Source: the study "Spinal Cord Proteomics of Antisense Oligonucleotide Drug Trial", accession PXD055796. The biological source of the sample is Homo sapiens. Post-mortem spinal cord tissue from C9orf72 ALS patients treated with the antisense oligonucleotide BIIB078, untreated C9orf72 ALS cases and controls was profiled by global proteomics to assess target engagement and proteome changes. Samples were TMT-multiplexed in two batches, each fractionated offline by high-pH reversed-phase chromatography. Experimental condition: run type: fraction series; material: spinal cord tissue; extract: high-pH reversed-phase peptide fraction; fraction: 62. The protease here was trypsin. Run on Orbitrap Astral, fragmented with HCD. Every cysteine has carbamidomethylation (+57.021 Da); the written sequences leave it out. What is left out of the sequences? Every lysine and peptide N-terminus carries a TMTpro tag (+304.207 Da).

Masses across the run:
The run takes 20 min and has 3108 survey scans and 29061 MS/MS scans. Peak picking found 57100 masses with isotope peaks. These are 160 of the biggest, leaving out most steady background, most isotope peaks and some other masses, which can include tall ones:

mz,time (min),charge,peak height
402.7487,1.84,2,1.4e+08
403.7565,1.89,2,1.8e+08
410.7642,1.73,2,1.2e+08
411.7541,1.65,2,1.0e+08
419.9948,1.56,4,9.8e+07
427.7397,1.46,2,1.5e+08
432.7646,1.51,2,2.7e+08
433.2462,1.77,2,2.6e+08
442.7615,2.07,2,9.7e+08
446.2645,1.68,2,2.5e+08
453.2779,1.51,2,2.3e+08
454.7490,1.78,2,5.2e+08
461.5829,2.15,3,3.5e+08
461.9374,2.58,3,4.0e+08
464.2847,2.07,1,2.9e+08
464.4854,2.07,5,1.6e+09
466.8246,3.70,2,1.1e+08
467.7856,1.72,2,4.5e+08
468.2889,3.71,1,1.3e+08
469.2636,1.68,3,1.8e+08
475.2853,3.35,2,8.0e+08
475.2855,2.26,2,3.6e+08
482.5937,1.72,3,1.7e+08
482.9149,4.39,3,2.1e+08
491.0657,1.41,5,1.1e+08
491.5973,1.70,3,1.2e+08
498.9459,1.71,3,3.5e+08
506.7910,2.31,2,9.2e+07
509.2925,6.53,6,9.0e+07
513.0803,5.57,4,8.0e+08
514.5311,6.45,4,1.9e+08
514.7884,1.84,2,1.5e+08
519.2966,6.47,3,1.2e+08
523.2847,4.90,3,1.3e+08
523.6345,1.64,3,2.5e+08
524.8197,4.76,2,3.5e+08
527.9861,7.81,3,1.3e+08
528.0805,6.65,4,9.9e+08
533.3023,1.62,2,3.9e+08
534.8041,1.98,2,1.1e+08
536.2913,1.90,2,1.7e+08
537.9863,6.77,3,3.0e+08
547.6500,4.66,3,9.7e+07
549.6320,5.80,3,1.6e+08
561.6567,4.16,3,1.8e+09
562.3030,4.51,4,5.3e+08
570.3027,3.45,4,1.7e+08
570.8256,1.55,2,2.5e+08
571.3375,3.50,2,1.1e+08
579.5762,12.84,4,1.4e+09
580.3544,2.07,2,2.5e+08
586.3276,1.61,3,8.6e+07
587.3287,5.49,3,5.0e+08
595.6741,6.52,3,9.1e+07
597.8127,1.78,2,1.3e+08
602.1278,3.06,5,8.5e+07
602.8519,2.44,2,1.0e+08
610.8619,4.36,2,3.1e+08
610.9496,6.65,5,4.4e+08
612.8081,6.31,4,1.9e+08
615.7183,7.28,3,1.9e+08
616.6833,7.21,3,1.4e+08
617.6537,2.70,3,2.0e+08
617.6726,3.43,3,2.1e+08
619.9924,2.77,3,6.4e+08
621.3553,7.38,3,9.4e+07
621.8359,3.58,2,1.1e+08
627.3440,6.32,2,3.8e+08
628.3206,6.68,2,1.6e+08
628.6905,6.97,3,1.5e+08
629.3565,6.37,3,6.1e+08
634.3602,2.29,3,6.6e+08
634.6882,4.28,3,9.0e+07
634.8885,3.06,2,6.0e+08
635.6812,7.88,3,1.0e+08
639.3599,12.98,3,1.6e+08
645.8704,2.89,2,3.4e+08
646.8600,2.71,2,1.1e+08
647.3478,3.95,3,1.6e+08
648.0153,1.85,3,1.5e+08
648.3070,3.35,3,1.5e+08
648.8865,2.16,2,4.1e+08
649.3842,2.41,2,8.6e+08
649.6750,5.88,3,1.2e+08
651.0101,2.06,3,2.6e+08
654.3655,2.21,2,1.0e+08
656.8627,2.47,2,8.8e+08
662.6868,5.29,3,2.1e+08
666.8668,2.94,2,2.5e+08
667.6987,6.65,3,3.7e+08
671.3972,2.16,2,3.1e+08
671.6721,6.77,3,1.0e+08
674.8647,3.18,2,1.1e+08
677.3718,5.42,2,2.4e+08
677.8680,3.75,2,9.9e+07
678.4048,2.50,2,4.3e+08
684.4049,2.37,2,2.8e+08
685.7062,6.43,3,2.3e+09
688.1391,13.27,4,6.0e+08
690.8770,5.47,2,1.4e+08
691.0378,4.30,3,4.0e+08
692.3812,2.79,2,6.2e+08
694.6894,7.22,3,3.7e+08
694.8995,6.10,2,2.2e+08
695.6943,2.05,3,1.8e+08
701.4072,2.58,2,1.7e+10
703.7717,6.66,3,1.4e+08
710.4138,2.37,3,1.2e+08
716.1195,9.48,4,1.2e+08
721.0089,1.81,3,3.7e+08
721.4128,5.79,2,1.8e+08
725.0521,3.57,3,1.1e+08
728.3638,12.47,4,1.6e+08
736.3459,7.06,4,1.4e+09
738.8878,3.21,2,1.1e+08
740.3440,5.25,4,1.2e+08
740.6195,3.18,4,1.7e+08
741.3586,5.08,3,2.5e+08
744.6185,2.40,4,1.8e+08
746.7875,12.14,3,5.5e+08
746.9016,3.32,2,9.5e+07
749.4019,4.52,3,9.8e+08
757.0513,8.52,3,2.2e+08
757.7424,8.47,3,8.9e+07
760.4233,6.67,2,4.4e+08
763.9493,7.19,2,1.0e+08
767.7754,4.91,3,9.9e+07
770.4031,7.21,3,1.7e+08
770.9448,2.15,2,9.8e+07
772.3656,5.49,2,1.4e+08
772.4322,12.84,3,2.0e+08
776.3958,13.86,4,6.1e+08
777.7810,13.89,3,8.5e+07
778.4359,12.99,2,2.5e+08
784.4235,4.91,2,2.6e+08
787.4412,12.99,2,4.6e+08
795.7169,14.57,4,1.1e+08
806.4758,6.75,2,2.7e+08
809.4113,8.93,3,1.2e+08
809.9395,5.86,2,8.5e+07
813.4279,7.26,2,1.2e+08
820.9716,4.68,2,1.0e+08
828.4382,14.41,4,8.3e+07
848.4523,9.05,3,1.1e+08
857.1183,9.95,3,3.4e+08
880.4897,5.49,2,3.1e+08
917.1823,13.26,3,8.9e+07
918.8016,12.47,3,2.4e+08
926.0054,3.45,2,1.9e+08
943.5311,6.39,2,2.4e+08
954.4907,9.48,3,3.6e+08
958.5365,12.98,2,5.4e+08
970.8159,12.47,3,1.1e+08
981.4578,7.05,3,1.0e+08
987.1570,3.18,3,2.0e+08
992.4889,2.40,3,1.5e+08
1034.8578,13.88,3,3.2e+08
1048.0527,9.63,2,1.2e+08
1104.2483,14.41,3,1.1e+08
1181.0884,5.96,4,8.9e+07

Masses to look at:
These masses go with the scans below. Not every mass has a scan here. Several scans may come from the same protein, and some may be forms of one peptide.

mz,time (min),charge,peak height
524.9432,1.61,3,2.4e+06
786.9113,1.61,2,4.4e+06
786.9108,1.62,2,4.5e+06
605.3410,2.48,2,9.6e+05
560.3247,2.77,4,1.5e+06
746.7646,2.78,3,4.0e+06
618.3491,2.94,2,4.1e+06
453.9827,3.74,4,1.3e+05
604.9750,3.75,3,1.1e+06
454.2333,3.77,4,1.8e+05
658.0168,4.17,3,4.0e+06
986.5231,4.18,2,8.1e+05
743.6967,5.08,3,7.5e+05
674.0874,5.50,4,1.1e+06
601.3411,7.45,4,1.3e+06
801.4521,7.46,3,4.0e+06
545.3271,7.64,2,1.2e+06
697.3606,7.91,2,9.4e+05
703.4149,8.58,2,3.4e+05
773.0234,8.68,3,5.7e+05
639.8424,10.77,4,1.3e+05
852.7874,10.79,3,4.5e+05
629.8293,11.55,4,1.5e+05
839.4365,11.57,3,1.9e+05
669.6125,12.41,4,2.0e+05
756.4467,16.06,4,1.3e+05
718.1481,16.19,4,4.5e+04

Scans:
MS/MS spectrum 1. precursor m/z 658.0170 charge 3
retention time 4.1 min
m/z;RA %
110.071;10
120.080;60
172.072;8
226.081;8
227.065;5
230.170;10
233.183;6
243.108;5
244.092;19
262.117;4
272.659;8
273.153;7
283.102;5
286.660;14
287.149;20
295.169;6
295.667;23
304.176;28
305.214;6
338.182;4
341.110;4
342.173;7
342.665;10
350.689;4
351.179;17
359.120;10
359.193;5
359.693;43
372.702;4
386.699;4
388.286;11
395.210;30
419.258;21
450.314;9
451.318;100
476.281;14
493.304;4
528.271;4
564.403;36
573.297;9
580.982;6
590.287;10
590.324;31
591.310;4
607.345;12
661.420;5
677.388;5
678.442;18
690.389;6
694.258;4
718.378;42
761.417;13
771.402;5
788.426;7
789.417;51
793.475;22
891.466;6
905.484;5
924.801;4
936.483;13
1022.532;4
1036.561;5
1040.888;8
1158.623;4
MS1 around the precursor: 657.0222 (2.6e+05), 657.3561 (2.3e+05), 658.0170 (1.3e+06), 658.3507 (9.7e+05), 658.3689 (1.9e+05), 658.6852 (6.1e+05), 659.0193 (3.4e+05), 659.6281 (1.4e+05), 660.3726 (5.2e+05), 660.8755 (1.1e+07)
Fragment matches:
  120.08 F immonium
  172.07 int(GN)
  226.08 int(NE-H2O)
  243.11 int(NQ)
  244.09 int(NE)
  262.12 int(FN)
  305.21 whole tag
  341.11 int(NED-H2O)
  359.12 int(NED)
  419.26 b1+
  451.32 y1+
  476.28 b2+
  564.40 y2+
  573.30 b3-NH3+
  590.32 b3+
  661.42 y3-NH3+
  678.44 y3+
  690.39 a4+
  718.38 b4+
  761.42 a5+
  771.40 b5-H2O+
  789.42 b5+
  793.48 y4+
  905.48 y5-NH3+
  936.48 b6+
  1036.56 y6+
Peptide matches:
- NGNQAFNEDNLK: 0.99
Protein: Ragulator complex protein LAMTOR2 (LAMTOR2, Q9Y2Q5)

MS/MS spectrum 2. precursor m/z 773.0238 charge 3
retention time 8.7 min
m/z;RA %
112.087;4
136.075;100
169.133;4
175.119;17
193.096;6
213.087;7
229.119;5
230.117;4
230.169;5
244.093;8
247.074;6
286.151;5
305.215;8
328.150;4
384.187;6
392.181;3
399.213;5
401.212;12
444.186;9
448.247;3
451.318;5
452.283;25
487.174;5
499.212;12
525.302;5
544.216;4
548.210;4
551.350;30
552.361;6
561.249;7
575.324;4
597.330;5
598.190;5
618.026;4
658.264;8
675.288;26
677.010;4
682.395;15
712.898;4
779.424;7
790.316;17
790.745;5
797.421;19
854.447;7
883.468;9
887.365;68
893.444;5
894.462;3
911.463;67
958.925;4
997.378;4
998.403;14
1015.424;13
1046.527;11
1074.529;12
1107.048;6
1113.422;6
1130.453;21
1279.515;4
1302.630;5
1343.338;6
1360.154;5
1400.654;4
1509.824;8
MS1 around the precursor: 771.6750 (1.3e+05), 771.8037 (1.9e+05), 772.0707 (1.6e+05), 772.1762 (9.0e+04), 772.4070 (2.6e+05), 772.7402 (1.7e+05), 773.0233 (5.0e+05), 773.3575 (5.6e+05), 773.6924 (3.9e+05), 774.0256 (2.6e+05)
Fragment matches:
  112.09 R-NH3 immonium
  136.08 Y immonium
  175.12 y1+
  213.09 int(PD)
  229.12 int(LD)
  244.09 int(DQ)
  247.07 int(MD)
  286.15 y2-H2O+
  305.22 whole tag
  384.19 y3-NH3+
  392.18 int(YLD)
  401.21 y3+
  444.19 y7++
  452.28 b1+
  499.21 y8-H2O++
  544.22 y4-NH3+
  551.35 b2+
  561.25 y4+
  658.26 y5-NH3+
  675.29 y5+
  682.40 b3+
  790.32 y6+
  797.42 b4+
  854.45 b5+
  883.47 a6+
  887.37 y7+
  893.44 b6-H2O+
  911.46 b6+
  998.40 y8-NH3+
  1015.42 y8+
  1046.53 a7+
  1074.53 b7+
  1113.42 y9-NH3+
  1130.45 y9+
  1302.63 b9+
Peptide matches:
- FVMDGGYLDQPDNCPER: 0.99
Protein: Insulin receptor (INSR, P06213)

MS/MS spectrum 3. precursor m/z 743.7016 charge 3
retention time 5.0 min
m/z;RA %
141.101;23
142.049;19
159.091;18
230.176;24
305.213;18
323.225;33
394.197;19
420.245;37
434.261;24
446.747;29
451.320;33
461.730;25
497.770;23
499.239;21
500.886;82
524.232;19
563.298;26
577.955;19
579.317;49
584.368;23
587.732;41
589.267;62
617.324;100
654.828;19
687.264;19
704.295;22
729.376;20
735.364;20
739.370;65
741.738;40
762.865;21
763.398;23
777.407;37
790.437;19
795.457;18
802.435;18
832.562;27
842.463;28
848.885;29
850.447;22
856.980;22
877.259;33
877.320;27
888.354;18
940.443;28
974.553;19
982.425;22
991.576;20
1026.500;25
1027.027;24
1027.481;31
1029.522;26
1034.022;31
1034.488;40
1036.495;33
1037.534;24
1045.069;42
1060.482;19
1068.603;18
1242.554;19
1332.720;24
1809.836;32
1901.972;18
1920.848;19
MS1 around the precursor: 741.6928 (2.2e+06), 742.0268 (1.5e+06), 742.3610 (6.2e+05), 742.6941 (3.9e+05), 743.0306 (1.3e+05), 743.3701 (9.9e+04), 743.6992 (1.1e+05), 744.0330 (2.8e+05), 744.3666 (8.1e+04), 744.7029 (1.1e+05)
Fragment matches:
  159.09 W immonium
  305.21 whole tag
  420.25 b1+
  589.27 y5+
  654.83 y9++
  687.26 y6-NH3+
  704.30 y6+
  735.36 b3+
  763.40 b7++
  1809.84 y12+
Peptide matches:
- DWEWGKDDNDNAR: 0.90
Protein: OTU domain-containing protein 7A (OTUD7A, Q8TE49)

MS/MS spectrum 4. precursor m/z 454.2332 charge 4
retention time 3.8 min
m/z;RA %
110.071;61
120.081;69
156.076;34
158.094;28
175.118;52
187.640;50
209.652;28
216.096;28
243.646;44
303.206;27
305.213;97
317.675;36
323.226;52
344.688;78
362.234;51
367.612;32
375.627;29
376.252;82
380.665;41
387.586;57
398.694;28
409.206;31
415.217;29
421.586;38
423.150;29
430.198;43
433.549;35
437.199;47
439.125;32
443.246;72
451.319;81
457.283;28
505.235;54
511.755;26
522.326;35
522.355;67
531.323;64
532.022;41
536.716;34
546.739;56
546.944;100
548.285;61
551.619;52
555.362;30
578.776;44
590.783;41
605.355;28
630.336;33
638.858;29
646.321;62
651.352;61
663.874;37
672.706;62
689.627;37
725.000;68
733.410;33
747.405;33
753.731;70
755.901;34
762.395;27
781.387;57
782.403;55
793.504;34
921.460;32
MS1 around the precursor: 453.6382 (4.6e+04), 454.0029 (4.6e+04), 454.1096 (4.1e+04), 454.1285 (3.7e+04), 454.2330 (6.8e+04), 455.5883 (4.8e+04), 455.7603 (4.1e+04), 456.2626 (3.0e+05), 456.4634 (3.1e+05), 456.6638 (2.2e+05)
Fragment matches:
  110.07 H immonium
  158.09 y1-NH3+
  175.12 y1+
  305.21 whole tag
  376.25 b1+
  590.78 y9++
  605.36 a3+
  762.40 b4+
  781.39 y5+
Peptide matches:
- AEQEAQAPHWWR via the M+1 peak: 0.40
Protein: Large ribosomal subunit protein mL38 (MRPL38, Q96DV4), if the peptide is right

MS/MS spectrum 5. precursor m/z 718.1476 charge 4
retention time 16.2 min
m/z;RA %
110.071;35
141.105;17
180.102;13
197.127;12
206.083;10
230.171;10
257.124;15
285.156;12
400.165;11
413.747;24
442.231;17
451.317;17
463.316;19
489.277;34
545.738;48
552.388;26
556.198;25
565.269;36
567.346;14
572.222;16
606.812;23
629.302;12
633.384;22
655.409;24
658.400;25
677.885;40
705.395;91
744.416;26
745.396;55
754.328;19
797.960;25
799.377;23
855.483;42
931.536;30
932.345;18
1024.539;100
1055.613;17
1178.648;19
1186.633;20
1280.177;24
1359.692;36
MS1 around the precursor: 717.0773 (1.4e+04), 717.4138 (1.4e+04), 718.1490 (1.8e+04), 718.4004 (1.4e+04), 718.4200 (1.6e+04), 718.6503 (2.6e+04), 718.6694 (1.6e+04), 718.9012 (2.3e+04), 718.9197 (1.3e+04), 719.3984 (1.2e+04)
Fragment matches: no ion series assigned
Peptide matches: unidentified

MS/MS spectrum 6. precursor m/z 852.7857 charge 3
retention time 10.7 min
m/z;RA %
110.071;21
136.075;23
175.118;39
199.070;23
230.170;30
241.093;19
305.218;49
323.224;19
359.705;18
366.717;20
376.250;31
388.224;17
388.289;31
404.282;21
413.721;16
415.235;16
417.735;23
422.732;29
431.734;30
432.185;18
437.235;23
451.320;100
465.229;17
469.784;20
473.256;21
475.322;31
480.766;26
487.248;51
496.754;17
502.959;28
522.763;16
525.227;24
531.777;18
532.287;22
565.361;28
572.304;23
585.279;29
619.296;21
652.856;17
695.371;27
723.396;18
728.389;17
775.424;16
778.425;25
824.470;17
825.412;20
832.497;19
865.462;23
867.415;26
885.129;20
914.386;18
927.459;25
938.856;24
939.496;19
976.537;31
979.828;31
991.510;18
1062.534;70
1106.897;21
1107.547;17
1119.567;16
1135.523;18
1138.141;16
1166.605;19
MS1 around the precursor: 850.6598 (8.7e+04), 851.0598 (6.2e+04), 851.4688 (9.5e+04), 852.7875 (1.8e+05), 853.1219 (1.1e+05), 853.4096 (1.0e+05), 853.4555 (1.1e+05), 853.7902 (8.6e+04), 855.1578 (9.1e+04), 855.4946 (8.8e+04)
Fragment matches:
  376.25 b1+
  451.32 y1+
  475.32 b2+
  565.36 y2+
  775.42 b5+
  991.51 b7+
  1062.53 b8+
Peptide matches:
- AVENGSEALMILDDQTNK: 0.90
Protein: Disabled homolog 2 (DAB2, P98082)

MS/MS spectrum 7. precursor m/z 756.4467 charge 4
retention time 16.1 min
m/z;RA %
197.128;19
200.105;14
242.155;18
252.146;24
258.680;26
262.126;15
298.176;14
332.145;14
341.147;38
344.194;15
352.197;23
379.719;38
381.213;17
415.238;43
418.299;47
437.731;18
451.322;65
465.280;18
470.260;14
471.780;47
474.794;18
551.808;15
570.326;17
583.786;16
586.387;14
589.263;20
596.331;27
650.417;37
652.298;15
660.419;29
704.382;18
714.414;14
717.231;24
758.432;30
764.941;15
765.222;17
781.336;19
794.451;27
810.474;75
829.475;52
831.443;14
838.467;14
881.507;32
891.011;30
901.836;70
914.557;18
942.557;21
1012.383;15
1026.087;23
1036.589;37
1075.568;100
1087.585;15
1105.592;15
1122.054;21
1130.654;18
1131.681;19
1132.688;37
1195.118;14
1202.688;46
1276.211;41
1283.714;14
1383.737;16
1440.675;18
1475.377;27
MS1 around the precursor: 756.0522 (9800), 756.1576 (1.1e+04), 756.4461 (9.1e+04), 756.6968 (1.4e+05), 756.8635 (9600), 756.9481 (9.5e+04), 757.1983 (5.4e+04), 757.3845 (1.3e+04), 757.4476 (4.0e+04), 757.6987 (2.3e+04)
Fragment matches:
  418.30 b1+
  451.32 y1+
  586.39 b3+
  650.42 y3+
  758.43 b5+
  829.48 b6+
  881.51 b14-NH3++
  942.56 b7+
  1131.68 y8+
Peptide matches:
- LPAGDALLQMITIHLPSPVTAQK: 0.90
Protein: Elongation factor 2 (EEF2, P13639)

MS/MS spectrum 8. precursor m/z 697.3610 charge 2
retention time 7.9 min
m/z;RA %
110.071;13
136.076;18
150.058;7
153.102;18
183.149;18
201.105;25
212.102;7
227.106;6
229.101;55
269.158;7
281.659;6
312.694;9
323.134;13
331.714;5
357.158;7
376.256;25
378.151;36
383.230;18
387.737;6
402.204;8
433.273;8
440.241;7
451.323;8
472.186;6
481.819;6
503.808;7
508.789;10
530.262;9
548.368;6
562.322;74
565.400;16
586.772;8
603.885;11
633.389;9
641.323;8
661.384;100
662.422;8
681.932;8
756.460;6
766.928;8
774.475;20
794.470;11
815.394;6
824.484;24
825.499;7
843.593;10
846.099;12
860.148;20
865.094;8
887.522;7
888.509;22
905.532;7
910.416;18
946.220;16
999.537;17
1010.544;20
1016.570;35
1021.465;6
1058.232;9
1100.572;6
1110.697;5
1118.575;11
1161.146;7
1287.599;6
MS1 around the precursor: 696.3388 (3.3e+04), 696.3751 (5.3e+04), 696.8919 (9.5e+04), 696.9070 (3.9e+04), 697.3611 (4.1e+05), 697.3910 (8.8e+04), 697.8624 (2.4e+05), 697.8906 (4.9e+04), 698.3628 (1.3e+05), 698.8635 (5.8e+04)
Fragment matches:
  150.06 y1+
  357.16 int(QPM)
  376.26 b1+
  378.15 y3+
  433.27 b2+
  562.32 b3+
  633.39 a4+
  661.38 b4+
  756.46 b5-H2O+
  774.48 b5+
  815.39 y7-NH3+
  888.51 b6+
  999.54 b7-NH3+
  1016.57 b7+
Peptide matches:
- AGEVINQPMM: 0.99
Protein: Vinculin (VCL, P18206)

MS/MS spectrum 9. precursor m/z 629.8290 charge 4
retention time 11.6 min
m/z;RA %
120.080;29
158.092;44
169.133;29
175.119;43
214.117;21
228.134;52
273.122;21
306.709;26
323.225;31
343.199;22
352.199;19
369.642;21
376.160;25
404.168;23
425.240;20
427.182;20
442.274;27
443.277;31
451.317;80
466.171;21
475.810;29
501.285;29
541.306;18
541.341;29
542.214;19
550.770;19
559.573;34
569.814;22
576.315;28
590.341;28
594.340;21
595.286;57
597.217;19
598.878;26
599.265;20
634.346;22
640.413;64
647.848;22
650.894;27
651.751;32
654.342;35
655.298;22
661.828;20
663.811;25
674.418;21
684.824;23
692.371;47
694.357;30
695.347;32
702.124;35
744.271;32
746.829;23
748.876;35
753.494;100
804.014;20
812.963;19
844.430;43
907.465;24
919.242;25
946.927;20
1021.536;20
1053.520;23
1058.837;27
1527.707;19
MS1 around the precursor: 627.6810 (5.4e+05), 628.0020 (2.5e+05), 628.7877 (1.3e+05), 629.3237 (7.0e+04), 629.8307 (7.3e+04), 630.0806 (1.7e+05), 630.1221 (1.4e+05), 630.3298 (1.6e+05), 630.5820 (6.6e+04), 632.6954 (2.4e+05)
Fragment matches:
  120.08 F immonium
  158.09 y1-NH3+
  175.12 y1+
  273.12 y2-NH3+
  425.24 int(LPVD)
  427.18 int(PVDD)
  442.27 b1+
  541.34 b2+
  542.21 int(PVDDD)
  590.34 b8++
  595.29 y5+
  640.41 b3+
  647.85 b9++
  694.36 y6+
  748.88 b11++
  753.49 b4+
  907.47 y8+
Peptide matches:
- HVVLPVDDDSDLNVVASFDR: 0.99
Protein: Retinoblastoma-binding protein 5 (RBBP5, Q15291)

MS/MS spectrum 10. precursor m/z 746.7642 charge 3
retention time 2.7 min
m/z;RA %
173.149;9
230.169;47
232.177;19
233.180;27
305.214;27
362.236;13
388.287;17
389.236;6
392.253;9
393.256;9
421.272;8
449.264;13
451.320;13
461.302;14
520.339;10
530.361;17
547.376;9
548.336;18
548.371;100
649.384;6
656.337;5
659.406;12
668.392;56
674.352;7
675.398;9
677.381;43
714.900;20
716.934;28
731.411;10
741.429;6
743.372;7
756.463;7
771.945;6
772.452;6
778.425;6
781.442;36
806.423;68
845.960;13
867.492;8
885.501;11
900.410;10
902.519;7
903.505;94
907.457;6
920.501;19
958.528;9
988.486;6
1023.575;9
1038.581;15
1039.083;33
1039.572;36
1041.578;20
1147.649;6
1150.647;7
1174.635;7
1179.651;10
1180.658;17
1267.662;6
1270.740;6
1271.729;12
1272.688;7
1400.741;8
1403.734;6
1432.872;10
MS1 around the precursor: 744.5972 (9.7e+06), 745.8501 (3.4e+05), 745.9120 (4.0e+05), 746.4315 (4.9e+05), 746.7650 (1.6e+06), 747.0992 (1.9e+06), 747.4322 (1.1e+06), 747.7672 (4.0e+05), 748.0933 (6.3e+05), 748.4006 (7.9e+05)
Fragment matches:
  305.21 whole tag
  362.24 b1+
  421.27 a2+
  449.26 b2+
  451.32 y1+
  520.34 a3+
  530.36 y2-H2O+
  548.34 b3+
  548.37 y2+
  649.38 a4+
  659.41 y3-H2O+
  668.39 b7++
  677.38 b4+
  716.93 y7++
  772.45 y8-H2O++
  778.43 a5+
  781.44 b9++
  806.42 b5+
  845.96 b10++
  885.50 y5-H2O+
  903.51 y5+
  1432.87 y7+
Peptide matches:
- GSVEEPKPEEPK: 0.99
Protein: A-kinase anchor protein 12 (AKAP12, Q02952)

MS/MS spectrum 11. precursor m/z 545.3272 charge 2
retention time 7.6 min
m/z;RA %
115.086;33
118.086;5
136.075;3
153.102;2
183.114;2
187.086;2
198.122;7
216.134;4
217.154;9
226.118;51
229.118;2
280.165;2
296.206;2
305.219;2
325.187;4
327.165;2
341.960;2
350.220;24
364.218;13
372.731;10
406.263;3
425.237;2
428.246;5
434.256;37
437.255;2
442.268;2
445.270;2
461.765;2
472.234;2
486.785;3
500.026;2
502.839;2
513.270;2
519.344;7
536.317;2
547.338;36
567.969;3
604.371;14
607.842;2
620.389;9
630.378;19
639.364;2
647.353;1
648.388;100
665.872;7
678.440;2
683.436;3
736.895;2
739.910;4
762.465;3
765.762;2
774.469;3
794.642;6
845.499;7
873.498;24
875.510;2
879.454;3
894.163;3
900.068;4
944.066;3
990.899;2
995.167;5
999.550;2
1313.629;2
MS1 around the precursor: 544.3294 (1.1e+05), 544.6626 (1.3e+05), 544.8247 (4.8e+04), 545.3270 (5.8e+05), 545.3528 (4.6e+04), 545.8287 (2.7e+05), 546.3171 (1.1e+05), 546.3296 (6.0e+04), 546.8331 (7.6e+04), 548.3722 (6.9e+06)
Fragment matches:
  118.09 y1+
  198.12 int(PQ-CO)
  217.15 y2+
  226.12 int(PQ)
  325.19 int(PQV)
  327.17 int(TPQ)
  406.26 a1+
  425.24 y4-NH3+
  434.26 b1+
  442.27 y4+
  519.34 a2+
  536.32 prec-H2O++
  547.34 b2+
  620.39 a3+
  630.38 b3-H2O+
  648.39 b3+
  845.50 a5+
  873.50 b5+
Peptide matches:
- ELTPQVV: 0.95
Protein: Vinculin (VCL, P18206)

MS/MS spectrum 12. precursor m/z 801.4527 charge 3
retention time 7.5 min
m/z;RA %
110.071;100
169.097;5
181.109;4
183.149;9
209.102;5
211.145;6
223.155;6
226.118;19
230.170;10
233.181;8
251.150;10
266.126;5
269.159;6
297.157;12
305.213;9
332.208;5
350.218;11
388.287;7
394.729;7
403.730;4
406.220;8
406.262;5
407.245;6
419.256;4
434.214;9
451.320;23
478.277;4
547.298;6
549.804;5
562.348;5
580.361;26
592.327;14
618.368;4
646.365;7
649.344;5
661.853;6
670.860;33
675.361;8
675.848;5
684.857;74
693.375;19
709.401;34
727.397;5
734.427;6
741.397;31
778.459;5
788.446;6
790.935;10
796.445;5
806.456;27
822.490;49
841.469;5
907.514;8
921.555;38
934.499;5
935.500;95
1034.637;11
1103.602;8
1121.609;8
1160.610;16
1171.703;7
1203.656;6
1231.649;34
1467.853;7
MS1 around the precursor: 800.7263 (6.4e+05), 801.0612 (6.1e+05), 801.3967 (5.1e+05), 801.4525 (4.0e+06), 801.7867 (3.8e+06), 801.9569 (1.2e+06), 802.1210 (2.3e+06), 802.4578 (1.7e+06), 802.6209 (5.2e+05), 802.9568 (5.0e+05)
Fragment matches:
  110.07 H immonium
  169.10 int(PA)
  181.11 int(AH-CO)
  209.10 int(AH)
  223.16 int(HL-CO)
  226.12 int(PAG)
  251.15 int(HL)
  266.13 int(GAH)
  297.16 int(PAGA)
  305.21 whole tag
  350.22 int(HLV)
  406.26 b1+
  434.21 int(PAGAH)
  451.32 y1+
  547.30 int(PAGAHL)
  562.35 y2-H2O+
  580.36 y2+
  592.33 b3+
  675.36 b4-H2O+
  675.85 b11-H2O++
  684.86 b11++
  693.38 b4+
  709.40 y3+
  734.43 y11++
  741.40 b12++
  778.46 a5+
  788.45 b5-H2O+
  790.94 b13++
  806.46 b5+
  822.49 y4+
  921.56 y5+
  935.50 b6+
  1034.64 y6+
  1103.60 b8+
  1160.61 b9+
  1171.70 y7+
  1203.66 a10+
  1231.65 b10+
  1467.85 y11+
Peptide matches:
- TGETLEPAGAHLVLEEK: 0.99
Protein: A-kinase anchor protein 12 (AKAP12, Q02952)

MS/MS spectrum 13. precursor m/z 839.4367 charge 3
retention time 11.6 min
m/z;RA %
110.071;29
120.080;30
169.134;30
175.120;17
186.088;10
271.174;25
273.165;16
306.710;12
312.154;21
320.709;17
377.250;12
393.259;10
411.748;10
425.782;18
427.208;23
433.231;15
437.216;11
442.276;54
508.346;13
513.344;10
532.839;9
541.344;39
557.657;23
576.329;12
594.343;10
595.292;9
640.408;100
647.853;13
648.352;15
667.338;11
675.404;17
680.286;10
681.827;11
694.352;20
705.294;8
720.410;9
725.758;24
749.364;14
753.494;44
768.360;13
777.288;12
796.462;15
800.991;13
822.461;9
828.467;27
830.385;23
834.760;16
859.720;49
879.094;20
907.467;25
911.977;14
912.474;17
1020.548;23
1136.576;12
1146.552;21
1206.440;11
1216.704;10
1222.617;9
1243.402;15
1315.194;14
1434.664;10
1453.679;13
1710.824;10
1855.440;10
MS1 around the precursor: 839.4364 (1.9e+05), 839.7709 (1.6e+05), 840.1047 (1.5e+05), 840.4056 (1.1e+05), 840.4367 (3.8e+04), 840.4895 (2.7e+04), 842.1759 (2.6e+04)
The same neutral mass as scan 9, at another charge and at about the same time. The peaks in common include that scan's b2+, b3+, b4+, b9++, y1+, y5+, y6+ and y8+.
Fragment matches:
  110.07 H immonium
  120.08 F immonium
  175.12 y1+
  271.17 b2++
  312.15 int(PVD)
  320.71 b3++
  377.25 b4++
  425.78 b5++
  437.22 y3+
  442.28 b1+
  513.34 a2+
  541.34 b2+
  595.29 y5+
  640.41 b3+
  647.85 b9++
  648.35 b9++ iso1
  694.35 y6+
  753.49 b4+
  907.47 y8+
  911.98 b14++
  912.47 b14++ iso1
  1020.55 y9+
  1222.62 y11+
  1434.66 y13-H2O+
Peptide matches:
- HVVLPVDDDSDLNVVASFDR: 0.99
Protein: Retinoblastoma-binding protein 5 (RBBP5, Q15291)

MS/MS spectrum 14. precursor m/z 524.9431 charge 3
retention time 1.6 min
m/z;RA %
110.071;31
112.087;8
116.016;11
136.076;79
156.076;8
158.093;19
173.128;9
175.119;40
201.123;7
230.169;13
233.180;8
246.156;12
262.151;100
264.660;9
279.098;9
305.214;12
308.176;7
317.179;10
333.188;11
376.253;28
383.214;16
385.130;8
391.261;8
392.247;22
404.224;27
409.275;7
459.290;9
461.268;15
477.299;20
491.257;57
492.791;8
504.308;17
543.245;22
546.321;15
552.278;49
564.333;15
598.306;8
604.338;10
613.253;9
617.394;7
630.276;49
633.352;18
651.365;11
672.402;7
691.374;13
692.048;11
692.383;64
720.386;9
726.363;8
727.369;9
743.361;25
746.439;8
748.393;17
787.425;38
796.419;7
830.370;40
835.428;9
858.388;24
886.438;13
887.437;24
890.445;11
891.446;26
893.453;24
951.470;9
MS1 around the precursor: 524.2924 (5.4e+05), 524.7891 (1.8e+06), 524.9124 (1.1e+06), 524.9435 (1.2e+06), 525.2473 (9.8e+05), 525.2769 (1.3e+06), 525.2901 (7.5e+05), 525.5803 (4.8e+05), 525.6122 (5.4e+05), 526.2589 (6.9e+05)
Fragment matches:
  112.09 R-NH3 immonium
  158.09 y1-NH3+
  175.12 y1+
  305.21 whole tag
  333.19 y3+
  376.25 b1+
  404.22 y4+
  459.29 b2-H2O+
  477.30 b2+
  491.26 y5+
  546.32 b3-H2O+
  564.33 b3+
  604.34 y6+
  633.35 b4-H2O+
  651.37 b4+
  691.37 y7+
  720.39 b5-H2O+
  748.39 y8+
  835.43 y9+
  951.47 b8-H2O+
Peptide matches:
- ATSSSSGSLSATGR: 0.99
Protein: Lamin-B2 (LMNB2, Q03252)
Looks chimeric with: AQLEVQASQHR [z=3] - b2+ 504.31, y5+ 598.31, b3+ 617.39, y6+ 726.36, b4+ 746.44

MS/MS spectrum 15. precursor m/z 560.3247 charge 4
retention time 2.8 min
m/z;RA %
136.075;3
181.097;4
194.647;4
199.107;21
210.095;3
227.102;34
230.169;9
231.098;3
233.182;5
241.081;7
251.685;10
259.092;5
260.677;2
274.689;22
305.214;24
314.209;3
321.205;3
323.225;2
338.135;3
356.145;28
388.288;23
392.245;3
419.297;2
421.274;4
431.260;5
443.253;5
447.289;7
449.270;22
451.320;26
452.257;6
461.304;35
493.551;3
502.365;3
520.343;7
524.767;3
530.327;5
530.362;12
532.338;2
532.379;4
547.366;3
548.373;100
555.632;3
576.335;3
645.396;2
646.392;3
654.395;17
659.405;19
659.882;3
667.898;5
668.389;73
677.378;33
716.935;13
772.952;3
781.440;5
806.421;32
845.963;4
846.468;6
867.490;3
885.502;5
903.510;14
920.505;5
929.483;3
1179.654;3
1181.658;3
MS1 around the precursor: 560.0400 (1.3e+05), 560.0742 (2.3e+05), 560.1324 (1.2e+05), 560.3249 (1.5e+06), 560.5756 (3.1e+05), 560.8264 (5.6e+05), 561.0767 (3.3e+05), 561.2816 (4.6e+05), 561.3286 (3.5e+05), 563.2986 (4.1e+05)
Same neutral mass as scan 10, at another charge and at about the same time. The peaks in common include that scan's b5+, b7++, b9++, b10++, y1+, y2+, y5+ and y7++.
Fragment matches:
  199.11 int(EP-CO)
  227.10 int(EP)
  231.10 int(EE-CO)
  241.08 int(EE-H2O)
  259.09 int(EE)
  274.69 y2++
  305.21 whole tag
  338.14 int(EEP-H2O)
  356.15 int(EEP)
  421.27 a2+
  431.26 b2-H2O+
  443.25 y5-H2O++
  449.27 b2+
  451.32 y1+
  452.26 y5++
  520.34 a3+
  530.33 b3-H2O+
  530.36 y2-H2O+
  548.37 y2+
  659.41 y3-H2O+
  659.88 b7-NH3++
  668.39 b7++
  677.38 b4+
  716.94 y7++
  772.95 y8-NH3++
  781.44 b9++
  806.42 b5+
  845.96 b10++
  846.47 b10++ iso1
  885.50 y5-H2O+
  903.51 y5+
Peptide matches:
- GSVEEPKPEEPK: 0.99
Protein: A-kinase anchor protein 12 (AKAP12, Q02952)

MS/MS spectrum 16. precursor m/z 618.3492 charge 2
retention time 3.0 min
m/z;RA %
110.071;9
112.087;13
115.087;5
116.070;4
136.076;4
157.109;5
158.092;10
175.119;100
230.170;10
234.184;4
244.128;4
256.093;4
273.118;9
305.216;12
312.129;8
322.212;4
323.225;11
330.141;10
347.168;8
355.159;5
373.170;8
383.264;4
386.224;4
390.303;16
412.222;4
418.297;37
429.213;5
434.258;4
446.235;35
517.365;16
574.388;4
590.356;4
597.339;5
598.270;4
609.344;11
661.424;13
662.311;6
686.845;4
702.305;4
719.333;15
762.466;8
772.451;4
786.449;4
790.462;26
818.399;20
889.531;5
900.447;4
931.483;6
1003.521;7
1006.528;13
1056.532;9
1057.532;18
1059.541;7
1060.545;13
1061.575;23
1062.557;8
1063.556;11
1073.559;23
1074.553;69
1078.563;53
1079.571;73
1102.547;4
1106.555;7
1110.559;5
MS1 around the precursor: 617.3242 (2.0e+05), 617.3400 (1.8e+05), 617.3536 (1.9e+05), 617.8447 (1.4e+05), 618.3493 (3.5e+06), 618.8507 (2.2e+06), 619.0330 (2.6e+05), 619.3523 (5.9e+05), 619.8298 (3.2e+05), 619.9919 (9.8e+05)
Fragment matches:
  112.09 R-NH3 immonium
  157.11 y1-H2O+
  158.09 y1-NH3+
  175.12 y1+
  244.13 int(VGS)
  273.12 y2-NH3+
  305.22 whole tag
  330.14 y3-NH3+
  347.17 y3+
  373.17 int(VGSE)
  390.30 a1+
  418.30 b1+
  429.21 y4-NH3+
  446.24 y4+
  517.37 b2+
  574.39 b3+
  609.34 prec-H2O++
  661.42 b4+
  662.31 y6+
  702.31 y7-NH3+
  719.33 y7+
  762.47 a5+
  772.45 b5-H2O+
  790.46 b5+
  818.40 y8+
  889.53 b6+
  1061.58 b8+
Peptide matches:
- LVGSEVGDR: 0.99
Protein: Interferon regulatory factor 3 (IRF3, Q14653)

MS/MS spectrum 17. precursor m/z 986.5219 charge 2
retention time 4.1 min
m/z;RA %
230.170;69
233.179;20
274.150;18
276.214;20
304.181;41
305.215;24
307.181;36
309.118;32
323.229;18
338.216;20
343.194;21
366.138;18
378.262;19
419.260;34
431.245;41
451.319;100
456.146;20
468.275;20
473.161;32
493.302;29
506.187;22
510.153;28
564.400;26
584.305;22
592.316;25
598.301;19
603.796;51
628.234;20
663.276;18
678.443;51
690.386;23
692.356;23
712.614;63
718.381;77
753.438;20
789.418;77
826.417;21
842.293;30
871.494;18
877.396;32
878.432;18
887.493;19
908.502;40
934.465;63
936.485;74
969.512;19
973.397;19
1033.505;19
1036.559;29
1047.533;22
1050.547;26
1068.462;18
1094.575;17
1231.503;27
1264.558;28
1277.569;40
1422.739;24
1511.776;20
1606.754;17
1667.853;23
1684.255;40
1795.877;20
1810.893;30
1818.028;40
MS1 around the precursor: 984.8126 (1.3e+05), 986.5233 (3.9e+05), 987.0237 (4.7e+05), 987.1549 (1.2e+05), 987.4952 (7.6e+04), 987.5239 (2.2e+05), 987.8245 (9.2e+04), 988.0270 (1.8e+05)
The same neutral mass as scan 1, at another charge and at about the same time. Recurring here: scan 1's b1+, b4+, b5+, b6+, y1+, y2+, y3+ and y6+.
Fragment matches:
  305.22 whole tag
  419.26 b1+
  451.32 y1+
  473.16 int(NEDN)
  506.19 int(FNED)
  564.40 y2+
  592.32 y7++
  678.44 y3+
  690.39 a4+
  718.38 b4+
  789.42 b5+
  936.49 b6+
  1033.51 b7-NH3+
  1036.56 y6+
  1277.57 b9-NH3+
Peptide matches:
- NGNQAFNEDNLK: 0.99
Protein: Ragulator complex protein LAMTOR2 (LAMTOR2, Q9Y2Q5)

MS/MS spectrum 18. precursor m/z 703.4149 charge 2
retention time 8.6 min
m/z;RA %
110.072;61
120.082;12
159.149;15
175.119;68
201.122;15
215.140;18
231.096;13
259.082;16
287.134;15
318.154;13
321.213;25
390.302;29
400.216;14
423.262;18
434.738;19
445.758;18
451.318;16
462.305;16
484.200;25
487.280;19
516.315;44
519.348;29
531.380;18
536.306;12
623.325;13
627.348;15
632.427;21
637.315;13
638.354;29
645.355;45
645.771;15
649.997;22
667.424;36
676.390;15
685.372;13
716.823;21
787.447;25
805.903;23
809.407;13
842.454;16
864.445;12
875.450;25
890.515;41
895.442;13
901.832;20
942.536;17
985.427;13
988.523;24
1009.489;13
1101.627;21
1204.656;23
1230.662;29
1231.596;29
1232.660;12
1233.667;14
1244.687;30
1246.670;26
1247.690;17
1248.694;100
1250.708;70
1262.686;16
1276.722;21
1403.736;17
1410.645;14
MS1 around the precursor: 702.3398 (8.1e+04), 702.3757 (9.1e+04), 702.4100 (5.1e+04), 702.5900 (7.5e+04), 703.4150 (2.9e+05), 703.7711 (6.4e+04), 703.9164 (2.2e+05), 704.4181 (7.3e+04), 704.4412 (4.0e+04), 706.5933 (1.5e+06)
Fragment matches:
  175.12 y1+
  287.13 y2-NH3+
  390.30 a1+
  400.22 y3-NH3+
  516.32 y4+
  531.38 b2+
  627.35 y5-H2O+
  632.43 b3+
  645.36 y5+
  875.45 y7+
  890.52 b5+
  988.52 y8+
Peptide matches:
- LLTEEVLER: 0.99
Protein: A-kinase anchor protein 12 (AKAP12, Q02952)

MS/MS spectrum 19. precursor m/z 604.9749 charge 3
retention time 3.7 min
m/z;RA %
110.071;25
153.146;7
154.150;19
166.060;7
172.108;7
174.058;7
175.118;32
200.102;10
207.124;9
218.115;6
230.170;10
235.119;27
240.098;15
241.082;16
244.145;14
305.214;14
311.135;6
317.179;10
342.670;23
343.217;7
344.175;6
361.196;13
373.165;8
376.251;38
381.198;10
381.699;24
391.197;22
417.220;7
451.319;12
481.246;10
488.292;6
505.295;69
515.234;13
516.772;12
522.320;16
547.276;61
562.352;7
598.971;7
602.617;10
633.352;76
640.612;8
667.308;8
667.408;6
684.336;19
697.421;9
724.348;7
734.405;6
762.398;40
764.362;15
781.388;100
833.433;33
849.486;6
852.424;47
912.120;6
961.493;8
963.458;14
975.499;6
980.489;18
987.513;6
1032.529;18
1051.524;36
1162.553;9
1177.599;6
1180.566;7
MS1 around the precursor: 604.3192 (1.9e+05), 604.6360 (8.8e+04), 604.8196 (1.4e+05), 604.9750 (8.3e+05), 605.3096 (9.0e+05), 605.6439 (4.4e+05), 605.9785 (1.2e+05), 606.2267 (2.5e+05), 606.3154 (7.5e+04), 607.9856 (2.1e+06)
Fragment matches:
  110.07 H immonium
  172.11 int(AQ-CO)
  175.12 y1+
  200.10 int(AQ)
  207.12 int(PH-CO)
  235.12 int(PH)
  305.21 whole tag
  342.67 y4++
  344.18 y2-NH3+
  361.20 y2+
  373.17 int(WW)
  376.25 b1+
  391.20 y5++
  505.30 b2+
  547.28 y3+
  598.97 prec-H2O+++
  633.35 b3+
  667.31 y4-NH3+
  684.34 y4+
  734.41 a4+
  762.40 b4+
  764.36 y5-NH3+
  781.39 y5+
  833.43 b5+
  852.42 y6+
  961.49 b6+
  963.46 y7-NH3+
  980.49 y7+
  1032.53 b7+
  1051.52 y8+
  1162.55 y9-H2O+
  1180.57 y9+
Peptide matches:
- AEQEAQAPHWWR: 0.99
Protein: Large ribosomal subunit protein mL38 (MRPL38, Q96DV4)

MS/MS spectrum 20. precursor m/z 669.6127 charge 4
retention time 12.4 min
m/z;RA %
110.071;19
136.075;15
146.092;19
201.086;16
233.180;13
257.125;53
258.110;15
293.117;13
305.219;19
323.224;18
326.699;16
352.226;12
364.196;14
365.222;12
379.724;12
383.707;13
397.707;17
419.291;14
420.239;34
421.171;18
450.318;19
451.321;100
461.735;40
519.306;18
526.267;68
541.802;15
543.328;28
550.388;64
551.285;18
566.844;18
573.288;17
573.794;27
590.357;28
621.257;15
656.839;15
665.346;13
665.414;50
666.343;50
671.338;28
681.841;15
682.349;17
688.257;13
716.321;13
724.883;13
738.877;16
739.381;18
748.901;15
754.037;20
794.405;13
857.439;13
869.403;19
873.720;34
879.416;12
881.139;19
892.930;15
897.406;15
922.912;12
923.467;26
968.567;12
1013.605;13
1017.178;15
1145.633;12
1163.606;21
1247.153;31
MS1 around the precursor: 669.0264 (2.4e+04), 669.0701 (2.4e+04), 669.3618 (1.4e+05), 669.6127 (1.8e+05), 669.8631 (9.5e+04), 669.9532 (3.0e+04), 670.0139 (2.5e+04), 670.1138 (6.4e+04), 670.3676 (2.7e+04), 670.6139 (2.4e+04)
Fragment matches:
  136.08 Y immonium
  420.24 b1+
  421.17 int(EYQ)
  451.32 y1+
  519.31 b2+
  550.39 y2+
  665.41 y3+
  666.34 b3+
  794.41 b4+
  1163.61 b7+
Peptide matches:
- DVM[Oxidation]QQQLAEYQELLDVK via the M+1 peak: 0.99
Protein: Lamin-B2 (LMNB2, Q03252)

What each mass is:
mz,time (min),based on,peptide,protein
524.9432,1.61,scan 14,ATSSSSGSLSATGR,LMNB2
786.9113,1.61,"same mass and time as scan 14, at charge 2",ATSSSSGSLSATGR,LMNB2
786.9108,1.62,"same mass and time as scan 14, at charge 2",ATSSSSGSLSATGR,LMNB2
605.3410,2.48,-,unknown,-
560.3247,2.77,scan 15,GSVEEPKPEEPK,AKAP12
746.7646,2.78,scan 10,GSVEEPKPEEPK,AKAP12
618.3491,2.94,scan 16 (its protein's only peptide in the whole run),LVGSEVGDR,IRF3 (rests on one peptide)
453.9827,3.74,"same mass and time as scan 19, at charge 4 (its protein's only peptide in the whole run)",AEQEAQAPHWWR,MRPL38 (rests on one peptide)
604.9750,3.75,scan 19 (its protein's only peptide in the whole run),AEQEAQAPHWWR,MRPL38 (rests on one peptide)
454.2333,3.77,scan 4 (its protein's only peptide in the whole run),AEQEAQAPHWWR via the M+1 peak (only a guess),"MRPL38, if the peptide is right (rests on one peptide)"
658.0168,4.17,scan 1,NGNQAFNEDNLK,LAMTOR2
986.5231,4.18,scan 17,NGNQAFNEDNLK,LAMTOR2
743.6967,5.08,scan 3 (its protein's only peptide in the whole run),DWEWGKDDNDNAR,OTUD7A (rests on one peptide)
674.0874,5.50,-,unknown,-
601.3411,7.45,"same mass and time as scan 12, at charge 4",TGETLEPAGAHLVLEEK,AKAP12
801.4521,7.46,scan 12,TGETLEPAGAHLVLEEK,AKAP12
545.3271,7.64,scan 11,ELTPQVV,VCL
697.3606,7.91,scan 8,AGEVINQPMM,VCL
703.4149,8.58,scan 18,LLTEEVLER,AKAP12
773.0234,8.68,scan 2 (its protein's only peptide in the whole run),FVMDGGYLDQPDNCPER,INSR (rests on one peptide)
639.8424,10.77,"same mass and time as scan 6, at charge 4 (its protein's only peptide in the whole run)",AVENGSEALMILDDQTNK,DAB2 (rests on one peptide)
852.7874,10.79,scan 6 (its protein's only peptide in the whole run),AVENGSEALMILDDQTNK,DAB2 (rests on one peptide)
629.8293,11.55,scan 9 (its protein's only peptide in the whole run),HVVLPVDDDSDLNVVASFDR,RBBP5 (rests on one peptide)
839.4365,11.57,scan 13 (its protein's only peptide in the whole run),HVVLPVDDDSDLNVVASFDR,RBBP5 (rests on one peptide)
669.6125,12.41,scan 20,DVM[Oxidation]QQQLAEYQELLDVK via the M+1 peak,LMNB2
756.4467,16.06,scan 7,LPAGDALLQMITIHLPSPVTAQK,EEF2
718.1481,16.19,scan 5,unknown,-

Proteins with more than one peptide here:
- Scans 8 and 11: 2 peptides of Vinculin (VCL, P18206). These scans cover residues 670-676 and 890-899 of its 1134 residues.
- Scans 10, 12, 15 and 18: 3 peptides of A-kinase anchor protein 12 (AKAP12, Q02952). These scans cover residues 659-670, 931-939 and 1440-1456 of its 1782 residues.
- Scans 14 and 20: 2 peptides of Lamin-B2 (LMNB2, Q03252). These scans cover residues 365-381 and 417-430 of its 620 residues.